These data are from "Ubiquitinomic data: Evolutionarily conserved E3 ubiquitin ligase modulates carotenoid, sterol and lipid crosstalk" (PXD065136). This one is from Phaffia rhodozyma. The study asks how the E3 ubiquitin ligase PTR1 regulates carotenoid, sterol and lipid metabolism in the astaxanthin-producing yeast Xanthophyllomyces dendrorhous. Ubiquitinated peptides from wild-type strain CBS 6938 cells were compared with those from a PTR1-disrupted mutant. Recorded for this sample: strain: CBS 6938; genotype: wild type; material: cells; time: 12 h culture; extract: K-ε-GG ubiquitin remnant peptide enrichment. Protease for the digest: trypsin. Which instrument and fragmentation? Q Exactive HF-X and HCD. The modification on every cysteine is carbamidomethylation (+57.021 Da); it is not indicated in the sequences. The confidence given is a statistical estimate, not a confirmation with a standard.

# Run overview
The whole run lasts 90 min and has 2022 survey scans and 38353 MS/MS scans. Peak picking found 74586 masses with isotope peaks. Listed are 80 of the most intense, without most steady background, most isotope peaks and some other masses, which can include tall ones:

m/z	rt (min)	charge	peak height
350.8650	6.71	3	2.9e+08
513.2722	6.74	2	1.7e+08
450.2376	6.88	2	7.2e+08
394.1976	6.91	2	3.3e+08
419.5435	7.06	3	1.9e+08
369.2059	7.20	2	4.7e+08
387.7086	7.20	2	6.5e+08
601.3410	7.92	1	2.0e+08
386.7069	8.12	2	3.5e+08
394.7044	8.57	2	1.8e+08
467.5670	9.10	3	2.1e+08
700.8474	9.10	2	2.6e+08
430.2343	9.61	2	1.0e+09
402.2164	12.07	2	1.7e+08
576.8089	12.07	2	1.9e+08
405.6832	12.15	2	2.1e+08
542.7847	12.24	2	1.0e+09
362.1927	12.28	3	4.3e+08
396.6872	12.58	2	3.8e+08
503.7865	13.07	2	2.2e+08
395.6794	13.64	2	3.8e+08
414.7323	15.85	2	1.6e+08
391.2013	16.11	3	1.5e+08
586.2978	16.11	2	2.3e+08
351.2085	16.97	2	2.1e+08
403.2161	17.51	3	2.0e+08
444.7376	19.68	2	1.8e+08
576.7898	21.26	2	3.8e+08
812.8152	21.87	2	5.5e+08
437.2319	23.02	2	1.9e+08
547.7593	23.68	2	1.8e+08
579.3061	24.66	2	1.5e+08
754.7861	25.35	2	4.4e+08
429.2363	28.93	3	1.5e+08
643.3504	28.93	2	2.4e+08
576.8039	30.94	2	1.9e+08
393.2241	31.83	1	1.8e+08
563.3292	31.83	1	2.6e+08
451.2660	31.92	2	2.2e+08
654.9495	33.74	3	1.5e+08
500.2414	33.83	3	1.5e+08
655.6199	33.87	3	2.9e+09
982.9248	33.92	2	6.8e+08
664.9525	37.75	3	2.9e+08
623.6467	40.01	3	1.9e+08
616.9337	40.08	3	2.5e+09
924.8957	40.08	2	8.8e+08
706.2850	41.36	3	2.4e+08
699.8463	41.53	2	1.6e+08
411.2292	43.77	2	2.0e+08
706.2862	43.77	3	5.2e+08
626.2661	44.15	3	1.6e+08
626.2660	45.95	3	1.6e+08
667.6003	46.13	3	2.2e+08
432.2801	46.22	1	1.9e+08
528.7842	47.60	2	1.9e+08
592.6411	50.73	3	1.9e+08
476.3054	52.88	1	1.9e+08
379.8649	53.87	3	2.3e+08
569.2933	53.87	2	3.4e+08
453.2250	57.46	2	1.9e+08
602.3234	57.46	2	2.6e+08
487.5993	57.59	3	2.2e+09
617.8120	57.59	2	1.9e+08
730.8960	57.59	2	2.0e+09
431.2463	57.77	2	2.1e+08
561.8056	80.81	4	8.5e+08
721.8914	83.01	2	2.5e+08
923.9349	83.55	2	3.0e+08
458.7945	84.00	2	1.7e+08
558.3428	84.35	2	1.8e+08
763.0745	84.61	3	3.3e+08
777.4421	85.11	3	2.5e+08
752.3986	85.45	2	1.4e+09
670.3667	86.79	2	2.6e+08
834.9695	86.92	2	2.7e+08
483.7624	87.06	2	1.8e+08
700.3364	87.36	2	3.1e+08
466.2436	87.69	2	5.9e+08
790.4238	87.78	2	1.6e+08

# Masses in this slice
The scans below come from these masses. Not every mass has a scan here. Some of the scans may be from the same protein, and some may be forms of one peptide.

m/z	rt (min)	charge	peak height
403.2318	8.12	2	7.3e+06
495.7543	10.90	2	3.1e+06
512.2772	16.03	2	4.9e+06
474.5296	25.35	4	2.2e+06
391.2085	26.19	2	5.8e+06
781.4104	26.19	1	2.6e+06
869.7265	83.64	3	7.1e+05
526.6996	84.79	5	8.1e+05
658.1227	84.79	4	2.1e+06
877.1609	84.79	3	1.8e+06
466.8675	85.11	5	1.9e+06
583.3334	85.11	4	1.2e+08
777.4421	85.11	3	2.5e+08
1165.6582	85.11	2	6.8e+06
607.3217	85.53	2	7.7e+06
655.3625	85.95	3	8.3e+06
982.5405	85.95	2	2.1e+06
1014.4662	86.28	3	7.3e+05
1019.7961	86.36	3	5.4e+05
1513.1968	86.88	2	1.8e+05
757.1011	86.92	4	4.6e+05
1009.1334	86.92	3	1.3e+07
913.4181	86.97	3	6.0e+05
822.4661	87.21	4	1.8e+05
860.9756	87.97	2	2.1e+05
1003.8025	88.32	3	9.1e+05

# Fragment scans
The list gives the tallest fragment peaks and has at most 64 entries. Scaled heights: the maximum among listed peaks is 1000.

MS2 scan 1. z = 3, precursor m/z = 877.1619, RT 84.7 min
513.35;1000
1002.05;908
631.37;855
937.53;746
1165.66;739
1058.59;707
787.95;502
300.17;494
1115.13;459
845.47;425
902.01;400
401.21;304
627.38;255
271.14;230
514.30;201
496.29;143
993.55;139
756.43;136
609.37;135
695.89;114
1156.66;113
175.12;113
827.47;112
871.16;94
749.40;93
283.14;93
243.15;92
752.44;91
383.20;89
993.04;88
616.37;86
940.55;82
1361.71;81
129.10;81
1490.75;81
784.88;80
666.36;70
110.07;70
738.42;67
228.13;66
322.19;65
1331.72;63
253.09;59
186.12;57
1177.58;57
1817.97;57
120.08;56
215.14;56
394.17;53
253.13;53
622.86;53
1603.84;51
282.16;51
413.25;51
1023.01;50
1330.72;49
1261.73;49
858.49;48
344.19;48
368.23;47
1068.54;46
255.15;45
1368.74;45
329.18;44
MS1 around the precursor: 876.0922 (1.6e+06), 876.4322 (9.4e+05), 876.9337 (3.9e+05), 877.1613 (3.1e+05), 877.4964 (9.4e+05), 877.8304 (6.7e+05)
Sequences that fit:
1. GK[GG]TLLEAIDAIEPPVRPSDKPLR - secure, 99%
From: Translation elongation factor 1a (A0A0F7SHI4, Phaffia rhodozyma)
Peak assignments: 513.35 -> y4, 1002.05 -> y18^2, 631.37 -> y11^2, 937.53 -> y17^2, 1165.66 -> y21^2, 1058.59 -> y19^2, 787.95 -> y14^2, 300.17 -> b2, 1115.13 -> y20^2, 845.47 -> y15^2, 902.01 -> y16^2, 401.21 -> b3, 627.38 -> b5, 514.30 -> b4, 496.29 -> b4-H2O, 993.55 -> y18-NH3^2, 756.43 -> b6, 609.37 -> b5-H2O, 695.89 -> y12^2, 1156.66 -> y21-H2O^2, 175.12 -> y1, 827.47 -> b7, 871.16 -> precursor-H2O^3, 283.14 -> b2-NH3, 752.44 -> y13^2, 383.20 -> b3-H2O, 993.04 -> b18-NH3^2, 940.55 -> b8, 738.42 -> b6-H2O, 215.14 -> internal TL, 622.86 -> y11-NH3^2, 282.16 -> b2-H2O, 1261.73 -> y11, 344.19 -> internal K[GG]T, 368.23 -> y3-NH3, 1368.74 -> b12

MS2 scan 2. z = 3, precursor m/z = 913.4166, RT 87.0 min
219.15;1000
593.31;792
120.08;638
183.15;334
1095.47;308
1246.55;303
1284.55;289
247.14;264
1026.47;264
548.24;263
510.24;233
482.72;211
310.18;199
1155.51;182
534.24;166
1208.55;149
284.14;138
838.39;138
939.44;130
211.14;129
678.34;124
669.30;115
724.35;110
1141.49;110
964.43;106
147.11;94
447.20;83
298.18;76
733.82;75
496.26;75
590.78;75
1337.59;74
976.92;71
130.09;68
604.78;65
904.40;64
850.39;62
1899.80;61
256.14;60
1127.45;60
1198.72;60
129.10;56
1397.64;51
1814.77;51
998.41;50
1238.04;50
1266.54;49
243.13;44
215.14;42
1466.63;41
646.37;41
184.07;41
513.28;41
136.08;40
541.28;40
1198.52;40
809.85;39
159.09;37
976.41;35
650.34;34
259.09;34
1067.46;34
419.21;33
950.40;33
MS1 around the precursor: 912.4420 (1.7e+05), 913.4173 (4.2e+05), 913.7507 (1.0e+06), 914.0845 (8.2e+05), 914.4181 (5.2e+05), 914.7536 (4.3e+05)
Sequences that fit:
1. FVPISGWHGDNMIEESTNMPWYK - secure, 99%
From: Translation elongation factor 1a (A0A0F7SHI4, Phaffia rhodozyma)
Peak assignments: 219.15 -> a2, 593.31 -> y4, 120.08 -> Imm-F, 183.15 -> internal PI-CO, 1246.55 -> y21^2, 1284.55 -> y10, 247.14 -> b2, 1026.47 -> y8, 310.18 -> y2, 1155.51 -> y9, 284.14 -> internal PW, 838.39 -> y6, 939.44 -> y7, 211.14 -> internal PI, 678.34 -> internal PISGWH, 724.35 -> y5, 1141.49 -> y19^2, 147.11 -> y1, 447.20 -> internal PWY, 298.18 -> internal PIS, 496.26 -> y3, 976.92 -> y16^2 M+1, 130.09 -> y1-NH3, 256.14 -> internal PW-CO, 129.10 -> y1-H2O, 1397.64 -> y11, 1814.77 -> y15, 1238.04 -> y21-NH3^2, 1266.54 -> y10-H2O, 243.13 -> internal IE, 215.14 -> internal IE-CO, 136.08 -> Imm-Y, 541.28 -> internal PISGW, 159.09 -> Imm-W, 976.41 -> y16^2, 259.09 -> internal EE

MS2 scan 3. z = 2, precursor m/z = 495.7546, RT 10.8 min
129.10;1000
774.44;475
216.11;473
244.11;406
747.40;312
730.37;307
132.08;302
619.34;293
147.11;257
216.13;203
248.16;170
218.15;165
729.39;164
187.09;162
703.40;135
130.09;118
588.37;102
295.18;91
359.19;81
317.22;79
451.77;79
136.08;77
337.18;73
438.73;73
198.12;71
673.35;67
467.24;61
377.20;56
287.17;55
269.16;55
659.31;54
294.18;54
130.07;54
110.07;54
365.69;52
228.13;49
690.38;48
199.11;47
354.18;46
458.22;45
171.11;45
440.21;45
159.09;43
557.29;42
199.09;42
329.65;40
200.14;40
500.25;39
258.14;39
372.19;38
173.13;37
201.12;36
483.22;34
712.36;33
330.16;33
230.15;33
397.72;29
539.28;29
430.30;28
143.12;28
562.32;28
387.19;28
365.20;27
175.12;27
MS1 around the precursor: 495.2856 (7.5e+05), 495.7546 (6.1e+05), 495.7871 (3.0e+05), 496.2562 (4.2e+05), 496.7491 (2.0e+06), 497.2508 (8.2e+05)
Sequences that fit:
1. GWQK[GG]ETK - secure, 99%
From: Translation elongation factor 1a (A0A0F7SHI4, Phaffia rhodozyma)
Peak assignments: 129.10 -> y1-H2O, 216.11 -> a2, 244.11 -> b2, 747.40 -> y5, 730.37 -> y5-NH3, 619.34 -> y4, 147.11 -> y1, 248.16 -> y2, 729.39 -> y5-H2O, 130.09 -> y1-NH3, 359.19 -> y3-H2O, 467.24 -> y6^2, 377.20 -> y3, 365.69 -> y5-NH3^2, 159.09 -> Imm-W, 500.25 -> internal QK[GG]E, 230.15 -> y2-H2O, 365.20 -> y5-H2O^2
Likely interfering peptide: SKADGTLVAK (2+, m/z 495.29): 216.13 -> b2, 218.15 -> y2, 287.17 -> b3, 317.22 -> y3, 430.30 -> y4, 588.37 -> y6, 673.35 -> b7, 703.40 -> y7, 774.44 -> y8

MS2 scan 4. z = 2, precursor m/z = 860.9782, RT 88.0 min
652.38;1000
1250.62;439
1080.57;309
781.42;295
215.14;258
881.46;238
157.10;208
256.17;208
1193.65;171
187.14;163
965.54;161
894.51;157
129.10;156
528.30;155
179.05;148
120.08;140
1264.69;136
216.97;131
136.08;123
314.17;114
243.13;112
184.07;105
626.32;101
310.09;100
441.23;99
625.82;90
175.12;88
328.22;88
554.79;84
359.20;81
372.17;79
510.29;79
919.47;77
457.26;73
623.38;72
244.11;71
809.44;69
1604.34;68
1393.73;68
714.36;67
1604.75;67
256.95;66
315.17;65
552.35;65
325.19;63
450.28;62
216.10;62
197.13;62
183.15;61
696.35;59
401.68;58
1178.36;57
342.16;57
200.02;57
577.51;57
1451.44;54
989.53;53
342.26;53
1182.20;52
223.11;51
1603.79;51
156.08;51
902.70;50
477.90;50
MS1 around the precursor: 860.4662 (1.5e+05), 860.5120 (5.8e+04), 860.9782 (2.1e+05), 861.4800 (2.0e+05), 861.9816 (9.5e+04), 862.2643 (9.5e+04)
Sequences that fit:
1. TLLEAIDAIEPPVRPS - secure, 99%
From: Translation elongation factor 1a (A0A0F7SHI4, Phaffia rhodozyma)
Peak assignments: 652.38 -> y6, 1080.57 -> y10, 781.42 -> y7, 215.14 -> b2, 1193.65 -> y11, 187.14 -> a2, 965.54 -> y9, 894.51 -> y8, 528.30 -> b5, 1264.69 -> y12, 314.17 -> internal LEA, 243.13 -> internal LE, 328.22 -> b3, 359.20 -> y3, 510.29 -> b5-H2O, 457.26 -> b4, 623.38 -> b6-H2O, 809.44 -> b8-H2O, 1393.73 -> y13, 450.28 -> internal PPVR, 197.13 -> b2-H2O

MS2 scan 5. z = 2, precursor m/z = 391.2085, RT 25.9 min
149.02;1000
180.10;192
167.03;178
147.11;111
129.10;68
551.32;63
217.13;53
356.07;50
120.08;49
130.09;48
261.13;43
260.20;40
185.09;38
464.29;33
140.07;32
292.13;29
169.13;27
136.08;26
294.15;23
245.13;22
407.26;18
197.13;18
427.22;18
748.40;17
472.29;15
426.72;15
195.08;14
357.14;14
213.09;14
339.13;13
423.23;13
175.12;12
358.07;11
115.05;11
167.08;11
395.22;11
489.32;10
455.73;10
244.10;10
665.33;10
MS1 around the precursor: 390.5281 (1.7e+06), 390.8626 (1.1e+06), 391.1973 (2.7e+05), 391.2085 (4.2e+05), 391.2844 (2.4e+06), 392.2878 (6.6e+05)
Sequences that fit:
1. ETSGFIK - secure, 99%
From: Translation elongation factor 1a (A0A0F7SHI4, Phaffia rhodozyma)
Peak assignments: 147.11 -> y1, 129.10 -> y1-H2O, 551.32 -> y5, 120.08 -> Imm-F, 130.09 -> y1-NH3, 260.20 -> y2, 464.29 -> y4, 407.26 -> y3, 357.14 -> b4-H2O, 213.09 -> b2-H2O

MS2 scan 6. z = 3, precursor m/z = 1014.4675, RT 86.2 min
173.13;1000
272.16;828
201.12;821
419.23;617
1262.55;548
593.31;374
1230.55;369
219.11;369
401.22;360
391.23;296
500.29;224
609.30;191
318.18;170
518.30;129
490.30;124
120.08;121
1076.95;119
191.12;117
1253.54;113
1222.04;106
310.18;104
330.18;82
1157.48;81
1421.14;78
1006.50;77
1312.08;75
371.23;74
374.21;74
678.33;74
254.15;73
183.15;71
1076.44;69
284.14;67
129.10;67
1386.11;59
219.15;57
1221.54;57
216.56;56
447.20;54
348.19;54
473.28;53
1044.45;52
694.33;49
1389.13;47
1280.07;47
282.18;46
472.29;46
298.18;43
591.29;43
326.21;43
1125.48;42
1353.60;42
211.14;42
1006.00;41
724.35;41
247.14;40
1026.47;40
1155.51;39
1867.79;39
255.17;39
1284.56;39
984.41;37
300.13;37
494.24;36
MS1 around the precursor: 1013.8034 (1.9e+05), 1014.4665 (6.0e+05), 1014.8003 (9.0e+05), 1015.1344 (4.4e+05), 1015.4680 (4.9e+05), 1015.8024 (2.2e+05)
Against scan 2, the neutral mass is about 303.15 Da heavier. Shared peaks include that scan's y2, y4, y5, y8, y9 and y10.
Sequences that fit:
1. TVAFVPISGW[Oxidation]HGDNM[Oxidation]IEESTNMPWYK - favoured, 80%
2. TVAFVPISGWH[Oxidation]GDNM[Oxidation]IEESTNMPWYK - outside chance, 5%
The fragments leave the site open.
From: Translation elongation factor 1a (A0A0F7SHI4, Phaffia rhodozyma)
Peak assignments (top candidate): 173.13 -> a2, 272.16 -> b3, 201.12 -> b2, 419.23 -> b4, 1262.55 -> y21^2, 593.31 -> y4, 1230.55 -> y21-CH4SO^2, 219.11 -> internal AF, 401.22 -> b4-H2O, 391.23 -> a4, 500.29 -> b5-H2O, 318.18 -> internal VAF, 518.30 -> b5, 490.30 -> a5, 120.08 -> Imm-F, 1076.95 -> y17-NH3^2, 191.12 -> internal AF-CO, 1253.54 -> y21-H2O^2, 310.18 -> y2, 1157.48 -> y19^2, 1421.14 -> y24^2, 1312.08 -> y22^2, 254.15 -> b3-H2O, 183.15 -> internal PI-CO, 1076.44 -> y17-H2O^2, 284.14 -> internal PW, 129.10 -> y1-H2O, 219.15 -> internal FV-CO, 447.20 -> internal PWY, 694.33 -> internal PISGW[Oxidation]H, 1389.13 -> y24-CH4SO^2, 298.18 -> internal PIS, 1125.48 -> y19-CH4SO^2, 211.14 -> internal PI, 724.35 -> y5, 247.14 -> internal FV, 1026.47 -> y8, 1155.51 -> y9, 1284.56 -> y10, 984.41 -> y16^2

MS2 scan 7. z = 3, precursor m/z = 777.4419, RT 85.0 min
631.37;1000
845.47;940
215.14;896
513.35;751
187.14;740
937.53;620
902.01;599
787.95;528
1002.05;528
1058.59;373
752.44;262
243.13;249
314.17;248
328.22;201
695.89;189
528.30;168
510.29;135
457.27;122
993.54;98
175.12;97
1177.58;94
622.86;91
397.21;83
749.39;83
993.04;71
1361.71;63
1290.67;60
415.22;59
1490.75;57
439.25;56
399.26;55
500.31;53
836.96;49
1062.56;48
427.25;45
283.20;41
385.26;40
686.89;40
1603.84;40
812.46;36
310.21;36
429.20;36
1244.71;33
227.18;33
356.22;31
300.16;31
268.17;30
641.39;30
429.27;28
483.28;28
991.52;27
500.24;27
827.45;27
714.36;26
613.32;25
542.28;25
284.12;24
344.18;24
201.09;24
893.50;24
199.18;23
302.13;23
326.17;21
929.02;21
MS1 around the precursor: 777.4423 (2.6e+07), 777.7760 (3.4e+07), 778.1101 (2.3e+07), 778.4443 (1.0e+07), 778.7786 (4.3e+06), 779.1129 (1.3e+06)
Relative to scan 4, this peptide measures about 609.36 Da heavier. Recurring here: that scan's b2, b3, b4 and b5.
Sequences that fit:
1. TLLEAIDAIEPPVRPSDKPLR - secure, 99%
From: Translation elongation factor 1a (A0A0F7SHI4, Phaffia rhodozyma)
Peak assignments: 631.37 -> y11^2, 845.47 -> y15^2, 215.14 -> b2, 513.35 -> y4, 187.14 -> a2, 937.53 -> y17^2, 902.01 -> y16^2, 787.95 -> y14^2, 1002.05 -> y18^2, 1058.59 -> y19^2, 752.44 -> y13^2, 243.13 -> internal LE, 314.17 -> internal LEA, 328.22 -> b3, 695.89 -> y12^2, 528.30 -> b5, 510.29 -> b5-H2O, 457.27 -> b4, 993.54 -> y18-NH3^2, 175.12 -> y1, 622.86 -> y11-NH3^2, 993.04 -> y18-H2O^2, 439.25 -> b4-H2O, 500.31 -> a5, 836.96 -> y15-NH3^2, 427.25 -> internal LLEA, 385.26 -> y3, 686.89 -> y12-H2O^2, 812.46 -> y7, 310.21 -> b3-H2O, 429.20 -> internal EAID, 1244.71 -> y11-NH3, 227.18 -> internal LL, 356.22 -> internal LLE, 300.16 -> internal AID, 641.39 -> b6, 429.27 -> a4, 827.45 -> b8, 201.09 -> internal EA, 893.50 -> y16-NH3^2, 199.18 -> internal LL-CO, 929.02 -> y17-NH3^2

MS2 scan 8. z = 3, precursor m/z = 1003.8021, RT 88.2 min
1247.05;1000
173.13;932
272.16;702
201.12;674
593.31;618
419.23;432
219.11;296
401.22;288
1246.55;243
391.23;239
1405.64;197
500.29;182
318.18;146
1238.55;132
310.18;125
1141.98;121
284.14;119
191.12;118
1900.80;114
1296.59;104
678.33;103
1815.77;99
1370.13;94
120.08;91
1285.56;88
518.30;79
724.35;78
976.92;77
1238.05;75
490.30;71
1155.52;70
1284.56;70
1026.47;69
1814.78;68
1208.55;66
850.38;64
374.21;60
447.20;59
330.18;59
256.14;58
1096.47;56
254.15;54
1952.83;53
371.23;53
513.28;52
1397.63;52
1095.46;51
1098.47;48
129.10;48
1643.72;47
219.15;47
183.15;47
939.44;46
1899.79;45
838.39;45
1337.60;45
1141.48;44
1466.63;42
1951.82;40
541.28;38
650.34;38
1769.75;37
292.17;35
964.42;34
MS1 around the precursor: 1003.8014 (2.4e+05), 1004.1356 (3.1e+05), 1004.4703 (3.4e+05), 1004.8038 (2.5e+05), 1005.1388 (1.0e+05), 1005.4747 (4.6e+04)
Against scan 2, the neutral mass is about 271.16 Da heavier. Shared peaks include scan 2's y7, y8, y9, y10, y11, y15, y19^2 and y21^2. Shifted by that mass: that scan's b2 to 518.30 (b5 here).
Sequences that fit:
1. TVAFVPISGWHGDNMIEESTNMPWYK - secure, 99%
From: Translation elongation factor 1a (A0A0F7SHI4, Phaffia rhodozyma)
Peak assignments: 173.13 -> a2, 272.16 -> b3, 201.12 -> b2, 593.31 -> y4, 419.23 -> b4, 219.11 -> internal AF, 401.22 -> b4-H2O, 1246.55 -> y21^2, 391.23 -> a4, 500.29 -> b5-H2O, 318.18 -> internal VAF, 1238.55 -> y21-NH3^2 M+1, 310.18 -> y2, 284.14 -> internal PW, 191.12 -> internal AF-CO, 678.33 -> internal PISGWH, 1815.77 -> y15 M+1, 120.08 -> Imm-F, 1285.56 -> y10 M+1, 518.30 -> b5, 724.35 -> y5, 1238.05 -> y21-NH3^2, 490.30 -> a5, 1155.52 -> y9, 1284.56 -> y10, 1026.47 -> y8, 1814.78 -> y15, 447.20 -> internal PWY, 256.14 -> internal PW-CO, 254.15 -> b3-H2O, 1952.83 -> y16 M+1, 1397.63 -> y11, 129.10 -> y1-H2O, 939.44 -> y7, 838.39 -> y6, 1141.48 -> y19^2, 1951.82 -> y16, 541.28 -> internal PISGW, 292.17 -> y2-H2O

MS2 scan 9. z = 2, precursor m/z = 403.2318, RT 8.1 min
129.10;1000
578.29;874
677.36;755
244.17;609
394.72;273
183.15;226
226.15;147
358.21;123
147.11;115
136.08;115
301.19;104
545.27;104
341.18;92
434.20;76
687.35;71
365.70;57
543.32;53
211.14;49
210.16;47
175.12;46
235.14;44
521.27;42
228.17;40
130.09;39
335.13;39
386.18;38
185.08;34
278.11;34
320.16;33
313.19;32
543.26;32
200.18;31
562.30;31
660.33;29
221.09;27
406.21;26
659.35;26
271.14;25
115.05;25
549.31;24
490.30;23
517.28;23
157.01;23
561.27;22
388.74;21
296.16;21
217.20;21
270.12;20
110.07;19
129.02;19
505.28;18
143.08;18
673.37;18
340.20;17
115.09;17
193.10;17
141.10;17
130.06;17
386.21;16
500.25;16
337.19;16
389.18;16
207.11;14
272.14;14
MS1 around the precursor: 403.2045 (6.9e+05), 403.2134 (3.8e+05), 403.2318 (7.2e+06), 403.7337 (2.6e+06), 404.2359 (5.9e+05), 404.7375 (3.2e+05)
Sequences that fit:
1. KVGYNPK - secure, 99%
From: Translation elongation factor 1a (A0A0F7SHI4, Phaffia rhodozyma)
Peak assignments: 129.10 -> y1-H2O, 578.29 -> y5, 677.36 -> y6, 244.17 -> y2, 394.72 -> precursor-NH3^2, 226.15 -> y2-H2O, 358.21 -> y3, 147.11 -> y1, 136.08 -> Imm-Y, 545.27 -> b5-NH3, 341.18 -> y3-NH3, 434.20 -> internal VGYN, 211.14 -> b2-NH3, 210.16 -> b2-H2O, 521.27 -> y4, 228.17 -> b2, 130.09 -> y1-NH3, 335.13 -> internal GYN, 278.11 -> internal YN, 320.16 -> internal VGY, 200.18 -> a2, 562.30 -> b5, 660.33 -> y6-NH3, 221.09 -> internal GY, 659.35 -> b6, 561.27 -> y5-NH3, 340.20 -> y3-H2O, 193.10 -> internal GY-CO

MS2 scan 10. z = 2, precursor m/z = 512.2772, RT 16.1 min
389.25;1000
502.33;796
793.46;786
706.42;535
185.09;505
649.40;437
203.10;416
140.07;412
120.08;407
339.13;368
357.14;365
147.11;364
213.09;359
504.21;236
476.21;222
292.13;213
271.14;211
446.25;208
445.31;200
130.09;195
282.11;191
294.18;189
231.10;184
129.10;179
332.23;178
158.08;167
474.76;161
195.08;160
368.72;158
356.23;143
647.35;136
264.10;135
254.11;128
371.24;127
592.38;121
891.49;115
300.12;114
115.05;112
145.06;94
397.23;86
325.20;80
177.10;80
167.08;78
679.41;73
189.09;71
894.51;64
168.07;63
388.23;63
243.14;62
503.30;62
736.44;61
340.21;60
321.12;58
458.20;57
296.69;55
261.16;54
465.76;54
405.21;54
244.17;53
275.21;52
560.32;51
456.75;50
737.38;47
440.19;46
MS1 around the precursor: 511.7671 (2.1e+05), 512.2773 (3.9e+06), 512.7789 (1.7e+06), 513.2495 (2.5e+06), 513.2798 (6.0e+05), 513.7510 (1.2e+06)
Compared with scan 5, this peptide measures about 242.14 Da heavier. Recurring here: scan 5's y1. Moved by the same mass: scan 5's y2 to 502.33 (y3 here), y3 to 649.40 (y4 here), y4 to 706.42 (y5 here), y5 to 793.46 (y6 here).
Sequences that fit:
1. ETSGFIK[GG]K - secure, 99%
From: Translation elongation factor 1a (A0A0F7SHI4, Phaffia rhodozyma)
Peak assignments: 389.25 -> y2, 502.33 -> y3, 793.46 -> y6, 706.42 -> y5, 649.40 -> y4, 203.10 -> a2, 120.08 -> Imm-F, 357.14 -> b4-H2O, 147.11 -> y1, 213.09 -> b2-H2O, 504.21 -> b5-H2O, 292.13 -> internal SGF, 130.09 -> y1-NH3, 231.10 -> b2, 129.10 -> y1-H2O, 356.23 -> internal IK[GG], 371.24 -> y2-H2O, 300.12 -> b3-H2O, 145.06 -> internal SG, 397.23 -> y6^2, 325.20 -> y4^2, 189.09 -> internal TS, 894.51 -> y7, 388.23 -> y6-H2O^2, 503.30 -> internal FIK[GG], 405.21 -> internal SGFI, 560.32 -> internal GFIK[GG]

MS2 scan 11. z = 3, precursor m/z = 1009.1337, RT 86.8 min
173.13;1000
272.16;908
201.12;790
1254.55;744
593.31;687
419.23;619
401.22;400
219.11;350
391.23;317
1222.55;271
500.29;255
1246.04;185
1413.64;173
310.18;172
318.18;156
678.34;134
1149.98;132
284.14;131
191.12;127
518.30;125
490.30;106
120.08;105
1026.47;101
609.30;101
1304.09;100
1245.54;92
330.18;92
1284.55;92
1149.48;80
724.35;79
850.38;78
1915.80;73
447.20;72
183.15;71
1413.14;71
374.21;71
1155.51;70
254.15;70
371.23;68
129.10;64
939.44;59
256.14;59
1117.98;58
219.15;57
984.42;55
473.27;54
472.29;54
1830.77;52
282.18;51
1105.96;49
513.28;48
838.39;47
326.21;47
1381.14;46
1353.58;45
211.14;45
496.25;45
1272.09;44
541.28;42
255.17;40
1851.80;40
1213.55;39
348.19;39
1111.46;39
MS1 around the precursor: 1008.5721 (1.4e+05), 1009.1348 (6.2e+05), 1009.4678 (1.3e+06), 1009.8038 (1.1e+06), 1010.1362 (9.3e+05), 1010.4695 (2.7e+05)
Against scan 8, this peptide measures about 15.99 Da heavier. The peaks in common include scan 8's y2, y4, y5, y6, y7, y8, y9 and y10. Shifted by that mass, divided by the ion's charge: that scan's y15 to 1830.77, y19^2 to 1149.48, y21^2 to 1254.55.
Sequences that fit:
1. TVAFVPISGWHGDNM[Oxidation]IEESTNMPWYK - secure, 99%
From: Translation elongation factor 1a (A0A0F7SHI4, Phaffia rhodozyma)
Peak assignments: 173.13 -> a2, 272.16 -> b3, 201.12 -> b2, 1254.55 -> y21^2, 593.31 -> y4, 419.23 -> b4, 401.22 -> b4-H2O, 219.11 -> internal AF, 391.23 -> a4, 1222.55 -> y21-CH4SO^2, 500.29 -> b5-H2O, 1246.04 -> y21-NH3^2, 1413.64 -> y24^2 M+1, 310.18 -> y2, 318.18 -> internal VAF, 678.34 -> internal PISGWH, 1149.98 -> y19^2 M+1, 284.14 -> internal PW, 191.12 -> internal AF-CO, 518.30 -> b5, 490.30 -> a5, 120.08 -> Imm-F, 1026.47 -> y8, 1304.09 -> y22^2, 1245.54 -> y21-H2O^2, 1284.55 -> y10, 1149.48 -> y19^2, 724.35 -> y5, 447.20 -> internal PWY, 183.15 -> internal PI-CO, 1413.14 -> y24^2, 1155.51 -> y9, 254.15 -> b3-H2O, 129.10 -> y1-H2O, 939.44 -> y7, 256.14 -> internal PW-CO, 984.42 -> y16^2, 1830.77 -> y15, 1105.96 -> y18^2, 838.39 -> y6, 1381.14 -> y24-CH4SO^2, 211.14 -> internal PI, 496.25 -> y3, 1272.09 -> y22-CH4SO^2, 541.28 -> internal PISGW

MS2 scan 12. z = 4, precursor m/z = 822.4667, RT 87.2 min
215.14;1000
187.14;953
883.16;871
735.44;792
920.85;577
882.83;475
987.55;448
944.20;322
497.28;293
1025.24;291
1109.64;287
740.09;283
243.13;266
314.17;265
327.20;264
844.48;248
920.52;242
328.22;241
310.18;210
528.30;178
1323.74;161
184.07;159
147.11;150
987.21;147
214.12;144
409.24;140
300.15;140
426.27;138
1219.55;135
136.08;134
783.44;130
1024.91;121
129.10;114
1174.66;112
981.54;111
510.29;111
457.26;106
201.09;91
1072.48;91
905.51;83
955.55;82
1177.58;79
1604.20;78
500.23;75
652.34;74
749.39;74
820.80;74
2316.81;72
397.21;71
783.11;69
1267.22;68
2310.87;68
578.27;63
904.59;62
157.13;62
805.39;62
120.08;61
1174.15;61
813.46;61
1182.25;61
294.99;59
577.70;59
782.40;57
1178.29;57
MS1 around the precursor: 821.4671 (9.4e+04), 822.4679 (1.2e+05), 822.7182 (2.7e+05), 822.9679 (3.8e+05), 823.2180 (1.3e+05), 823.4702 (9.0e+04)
Compared with scan 7, the neutral mass is about 956.53 Da heavier. The peaks in common include scan 7's b2, b3, b4 and b5. Shifted by that mass, divided by the ion's charge: scan 7's y11^2 to 1109.64 (y19^2 here), y12^2 to 1174.15 (y20^2 here), y15^2 to 1323.74 (y23^2 here).
Sequences that fit:
1. TLLEAIDAIEPPVRPSDKPLRLPLQDVYK - secure, 98%
From: Translation elongation factor 1a (A0A0F7SHI4, Phaffia rhodozyma)
Peak assignments: 215.14 -> b2, 187.14 -> a2, 883.16 -> y23^3 M+1, 735.44 -> y12^2, 920.85 -> y24^3 M+1, 882.83 -> y23^3, 987.55 -> y26^3 M+1, 944.20 -> y25^3, 1025.24 -> y27^3 M+1, 1109.64 -> y19^2, 740.09 -> y19^3, 243.13 -> internal LE, 314.17 -> internal LEA, 844.48 -> y22^3, 920.52 -> y24^3, 328.22 -> b3, 310.18 -> y2, 528.30 -> b5, 1323.74 -> y23^2, 147.11 -> y1, 987.21 -> y26^3, 409.24 -> y3, 300.15 -> internal AID, 136.08 -> Imm-Y, 783.44 -> y20^3 M+1, 1024.91 -> y27^3, 129.10 -> y1-H2O, 1174.66 -> y20^2 M+1, 510.29 -> b5-H2O, 457.26 -> b4, 201.09 -> internal EA, 652.34 -> y5, 820.80 -> y21^3, 783.11 -> y20^3, 1174.15 -> y20^2

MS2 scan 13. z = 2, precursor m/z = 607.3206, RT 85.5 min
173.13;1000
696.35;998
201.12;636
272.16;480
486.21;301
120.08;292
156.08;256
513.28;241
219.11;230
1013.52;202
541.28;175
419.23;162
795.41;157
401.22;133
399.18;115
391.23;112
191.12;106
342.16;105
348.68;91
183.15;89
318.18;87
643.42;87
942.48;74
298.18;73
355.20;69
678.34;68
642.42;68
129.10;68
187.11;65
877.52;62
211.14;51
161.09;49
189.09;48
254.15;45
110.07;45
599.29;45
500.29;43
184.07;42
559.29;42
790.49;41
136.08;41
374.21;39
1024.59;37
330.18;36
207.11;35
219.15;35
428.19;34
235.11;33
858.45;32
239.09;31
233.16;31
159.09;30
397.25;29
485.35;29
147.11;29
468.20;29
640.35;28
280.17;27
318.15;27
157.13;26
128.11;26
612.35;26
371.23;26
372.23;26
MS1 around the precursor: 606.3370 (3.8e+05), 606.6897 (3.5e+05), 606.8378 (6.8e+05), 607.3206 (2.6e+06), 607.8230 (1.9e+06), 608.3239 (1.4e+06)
Compared with scan 8, this peptide measures about 1795.76 Da lighter. Shared peaks include that scan's b2, b3 and b4. Moved by the same mass, divided by the ion's charge: that scan's y21^2 to 348.68 (y6^2 here).
Sequences that fit:
1. TVAFVPISGWH - secure, 99%
From: Translation elongation factor 1a (A0A0F7SHI4, Phaffia rhodozyma)
Peak assignments: 173.13 -> a2, 696.35 -> y6, 201.12 -> b2, 272.16 -> b3, 486.21 -> y4, 120.08 -> Imm-F, 156.08 -> y1, 219.11 -> internal AF, 1013.52 -> y9, 541.28 -> internal PISGW, 419.23 -> b4, 795.41 -> y7, 401.22 -> b4-H2O, 399.18 -> y3, 391.23 -> a4, 191.12 -> internal AF-CO, 342.16 -> y2, 348.68 -> y6^2, 183.15 -> internal PI-CO, 318.18 -> internal VAF, 942.48 -> y8, 298.18 -> internal PIS, 355.20 -> internal PISG, 678.34 -> y6-H2O, 211.14 -> internal PI, 254.15 -> b3-H2O, 110.07 -> Imm-H, 599.29 -> y5, 500.29 -> b5-H2O, 159.09 -> Imm-W, 397.25 -> internal VPIS, 468.20 -> y4-H2O, 280.17 -> internal PIS-H2O

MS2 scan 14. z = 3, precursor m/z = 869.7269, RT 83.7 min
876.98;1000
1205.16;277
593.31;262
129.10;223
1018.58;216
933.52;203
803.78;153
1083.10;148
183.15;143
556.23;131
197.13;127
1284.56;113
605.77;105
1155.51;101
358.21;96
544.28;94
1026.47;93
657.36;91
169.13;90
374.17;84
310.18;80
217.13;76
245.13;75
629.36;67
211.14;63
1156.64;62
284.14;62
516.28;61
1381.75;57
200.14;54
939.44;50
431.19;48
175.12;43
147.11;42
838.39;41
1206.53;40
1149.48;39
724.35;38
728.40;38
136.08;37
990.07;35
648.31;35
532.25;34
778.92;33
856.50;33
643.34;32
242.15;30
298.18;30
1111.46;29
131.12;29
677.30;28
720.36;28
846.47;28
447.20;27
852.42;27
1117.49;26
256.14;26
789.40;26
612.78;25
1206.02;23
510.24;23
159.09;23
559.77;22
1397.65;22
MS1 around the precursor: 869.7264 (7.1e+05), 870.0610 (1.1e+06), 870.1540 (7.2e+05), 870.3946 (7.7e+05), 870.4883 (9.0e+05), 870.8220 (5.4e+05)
Compared with scan 11, the neutral mass is about 418.22 Da lighter. Shared peaks include scan 11's y4, y5, y6, y7, y8, y9, y10 and y19^2.
Sequences that fit:
1. VPISGWHGDNM[Oxidation]IEESTNMPWYK - secure, 99%
From: Translation elongation factor 1a (A0A0F7SHI4, Phaffia rhodozyma)
Peak assignments: 593.31 -> y4, 129.10 -> y1-H2O, 197.13 -> b2, 1284.56 -> y10, 605.77 -> b11^2, 1155.51 -> y9, 1026.47 -> y8, 169.13 -> a2, 310.18 -> y2, 939.44 -> y7, 147.11 -> y1, 838.39 -> y6, 1206.53 -> y20^2 M+1, 1149.48 -> y19^2, 724.35 -> y5, 136.08 -> Imm-Y, 532.25 -> b10^2, 298.18 -> internal PIS, 447.20 -> internal PWY, 1117.49 -> y19-CH4SO^2, 1206.02 -> y20^2, 159.09 -> Imm-W, 1397.65 -> y11

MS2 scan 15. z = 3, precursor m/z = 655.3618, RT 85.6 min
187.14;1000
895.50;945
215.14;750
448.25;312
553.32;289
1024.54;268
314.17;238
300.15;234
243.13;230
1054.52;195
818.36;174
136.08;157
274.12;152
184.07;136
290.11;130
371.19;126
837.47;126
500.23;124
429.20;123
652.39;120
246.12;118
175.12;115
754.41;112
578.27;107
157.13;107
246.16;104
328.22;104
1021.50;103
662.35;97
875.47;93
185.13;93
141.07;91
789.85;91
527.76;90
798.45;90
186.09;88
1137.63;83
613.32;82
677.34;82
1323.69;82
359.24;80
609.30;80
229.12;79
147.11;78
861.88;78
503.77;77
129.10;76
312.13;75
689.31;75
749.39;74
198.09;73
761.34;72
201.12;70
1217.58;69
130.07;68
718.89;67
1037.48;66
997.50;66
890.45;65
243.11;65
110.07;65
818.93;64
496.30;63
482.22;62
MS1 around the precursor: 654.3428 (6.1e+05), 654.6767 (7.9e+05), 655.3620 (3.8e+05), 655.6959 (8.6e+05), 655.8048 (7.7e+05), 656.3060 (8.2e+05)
Relative to scan 4, this peptide measures about 243.12 Da heavier. Recurring here: scan 4's b2 and b3. Moved by the same mass: scan 4's y6 to 895.50 (y8 here), y7 to 1024.54 (y9 here), y8 to 1137.63 (y10 here), y10 to 1323.69 (y12 here).
Sequences that fit:
1. TLLEAIDAIEPPVRPSDK - secure, 99%
From: Translation elongation factor 1a (A0A0F7SHI4, Phaffia rhodozyma)
Peak assignments: 187.14 -> a2, 895.50 -> y8, 215.14 -> b2, 448.25 -> y8^2, 1024.54 -> y9, 314.17 -> internal LEA, 300.15 -> internal AID, 243.13 -> internal LE, 371.19 -> internal AIDA, 429.20 -> y4-NH3, 754.41 -> y14^2, 157.13 -> internal AI-CO, 328.22 -> b3, 662.35 -> y12^2, 875.47 -> y16^2, 185.13 -> internal AI, 798.45 -> y7, 1137.63 -> y10, 1323.69 -> y12, 229.12 -> internal ID, 147.11 -> y1, 503.77 -> y9-H2O^2, 129.10 -> y1-H2O, 201.12 -> internal ID-CO, 718.89 -> y13^2, 818.93 -> y15^2

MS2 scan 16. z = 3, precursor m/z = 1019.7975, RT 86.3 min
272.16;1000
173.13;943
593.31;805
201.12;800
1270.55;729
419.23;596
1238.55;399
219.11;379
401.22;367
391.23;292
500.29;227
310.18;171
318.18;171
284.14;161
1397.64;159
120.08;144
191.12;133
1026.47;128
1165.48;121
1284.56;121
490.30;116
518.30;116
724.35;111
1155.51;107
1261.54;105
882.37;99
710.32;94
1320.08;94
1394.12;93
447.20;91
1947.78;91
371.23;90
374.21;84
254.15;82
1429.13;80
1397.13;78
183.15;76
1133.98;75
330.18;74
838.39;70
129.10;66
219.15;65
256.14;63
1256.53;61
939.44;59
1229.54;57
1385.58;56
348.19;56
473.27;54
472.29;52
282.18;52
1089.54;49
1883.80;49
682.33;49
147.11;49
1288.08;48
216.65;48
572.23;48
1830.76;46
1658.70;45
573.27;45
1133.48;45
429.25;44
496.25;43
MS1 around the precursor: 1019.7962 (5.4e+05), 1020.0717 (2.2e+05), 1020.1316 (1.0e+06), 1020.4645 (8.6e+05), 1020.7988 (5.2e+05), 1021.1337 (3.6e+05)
Compared with scan 11, the neutral mass is about 31.99 Da heavier. Shared peaks include scan 11's y4, y5, y6, y7, y8, y9, y10 and y15. Shifted by that mass, divided by the ion's charge: scan 11's y19^2 to 1165.48, y21^2 to 1270.55, y22^2 to 1320.08, y24^2 to 1429.13.
Sequences that fit:
1. TVAFVPISGW[Dioxidation]HGDNM[Oxidation]IEESTNMPWYK - probable, 85%
2. something else - outside chance, 15%
From: Translation elongation factor 1a (A0A0F7SHI4, Phaffia rhodozyma)
Peak assignments: 272.16 -> b3, 173.13 -> a2, 593.31 -> y4, 201.12 -> b2, 1270.55 -> y21^2, 419.23 -> b4, 1238.55 -> y21-CH4SO^2, 219.11 -> internal AF, 401.22 -> b4-H2O, 391.23 -> a4, 500.29 -> b5-H2O, 310.18 -> y2, 318.18 -> internal VAF, 284.14 -> internal PW, 1397.64 -> y11, 120.08 -> Imm-F, 191.12 -> internal AF-CO, 1026.47 -> y8, 1165.48 -> y19^2, 1284.56 -> y10, 490.30 -> a5, 518.30 -> b5, 724.35 -> y5, 1155.51 -> y9, 1261.54 -> y21-H2O^2, 710.32 -> internal PISGW[Dioxidation]H, 1320.08 -> y22^2, 447.20 -> internal PWY, 254.15 -> b3-H2O, 1429.13 -> y24^2, 1397.13 -> y24-CH4SO^2, 1133.98 -> y19-CH4SO^2 M+1, 838.39 -> y6, 129.10 -> y1-H2O, 256.14 -> internal PW-CO, 939.44 -> y7, 147.11 -> y1, 1288.08 -> y22-CH4SO^2, 1830.76 -> y15, 1658.70 -> y13, 573.27 -> internal PISGW[Dioxidation], 1133.48 -> y19-CH4SO^2, 496.25 -> y3

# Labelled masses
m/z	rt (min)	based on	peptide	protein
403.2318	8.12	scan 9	KVGYNPK	Translation elongation factor 1a (A0A0F7SHI4)
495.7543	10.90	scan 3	GWQK[GG]ETK	Translation elongation factor 1a (A0A0F7SHI4)
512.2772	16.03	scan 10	ETSGFIK[GG]K	Translation elongation factor 1a (A0A0F7SHI4)
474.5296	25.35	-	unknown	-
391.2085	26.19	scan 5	ETSGFIK	Translation elongation factor 1a (A0A0F7SHI4)
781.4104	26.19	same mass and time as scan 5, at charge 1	ETSGFIK	Translation elongation factor 1a (A0A0F7SHI4)
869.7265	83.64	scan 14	VPISGWHGDNM[Oxidation]IEESTNMPWYK	Translation elongation factor 1a (A0A0F7SHI4)
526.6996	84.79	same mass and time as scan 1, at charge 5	GK[GG]TLLEAIDAIEPPVRPSDKPLR	Translation elongation factor 1a (A0A0F7SHI4)
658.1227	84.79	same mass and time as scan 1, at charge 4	GK[GG]TLLEAIDAIEPPVRPSDKPLR	Translation elongation factor 1a (A0A0F7SHI4)
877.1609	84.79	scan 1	GK[GG]TLLEAIDAIEPPVRPSDKPLR	Translation elongation factor 1a (A0A0F7SHI4)
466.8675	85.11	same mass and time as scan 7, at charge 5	TLLEAIDAIEPPVRPSDKPLR	Translation elongation factor 1a (A0A0F7SHI4)
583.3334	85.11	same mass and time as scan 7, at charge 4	TLLEAIDAIEPPVRPSDKPLR	Translation elongation factor 1a (A0A0F7SHI4)
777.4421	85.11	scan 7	TLLEAIDAIEPPVRPSDKPLR	Translation elongation factor 1a (A0A0F7SHI4)
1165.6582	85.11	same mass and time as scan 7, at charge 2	TLLEAIDAIEPPVRPSDKPLR	Translation elongation factor 1a (A0A0F7SHI4)
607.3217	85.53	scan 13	TVAFVPISGWH	Translation elongation factor 1a (A0A0F7SHI4)
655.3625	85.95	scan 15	TLLEAIDAIEPPVRPSDK	Translation elongation factor 1a (A0A0F7SHI4)
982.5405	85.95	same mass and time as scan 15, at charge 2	TLLEAIDAIEPPVRPSDK	Translation elongation factor 1a (A0A0F7SHI4)
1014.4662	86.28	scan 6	TVAFVPISGW[Oxidation]HGDNM[Oxidation]IEESTNMPWYK (site uncertain)	Translation elongation factor 1a (A0A0F7SHI4)
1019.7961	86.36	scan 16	TVAFVPISGW[Dioxidation]HGDNM[Oxidation]IEESTNMPWYK	Translation elongation factor 1a (A0A0F7SHI4)
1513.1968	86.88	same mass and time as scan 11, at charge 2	TVAFVPISGWHGDNM[Oxidation]IEESTNMPWYK	Translation elongation factor 1a (A0A0F7SHI4)
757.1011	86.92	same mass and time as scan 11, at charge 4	TVAFVPISGWHGDNM[Oxidation]IEESTNMPWYK	Translation elongation factor 1a (A0A0F7SHI4)
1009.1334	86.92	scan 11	TVAFVPISGWHGDNM[Oxidation]IEESTNMPWYK	Translation elongation factor 1a (A0A0F7SHI4)
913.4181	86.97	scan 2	FVPISGWHGDNMIEESTNMPWYK	Translation elongation factor 1a (A0A0F7SHI4)
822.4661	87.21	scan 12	TLLEAIDAIEPPVRPSDKPLRLPLQDVYK	Translation elongation factor 1a (A0A0F7SHI4)
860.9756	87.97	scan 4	TLLEAIDAIEPPVRPS	Translation elongation factor 1a (A0A0F7SHI4)
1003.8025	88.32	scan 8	TVAFVPISGWHGDNMIEESTNMPWYK	Translation elongation factor 1a (A0A0F7SHI4)

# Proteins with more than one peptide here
- Scans 1, 2, 3, 4, 5, 6, 7, 8, 9, 10, 11, 12, 13, 14, 15 and 16: 13 peptides of Translation elongation factor 1a (A0A0F7SHI4, Phaffia rhodozyma). These scans cover residues 228-274 and 280-310 of its 517 residues.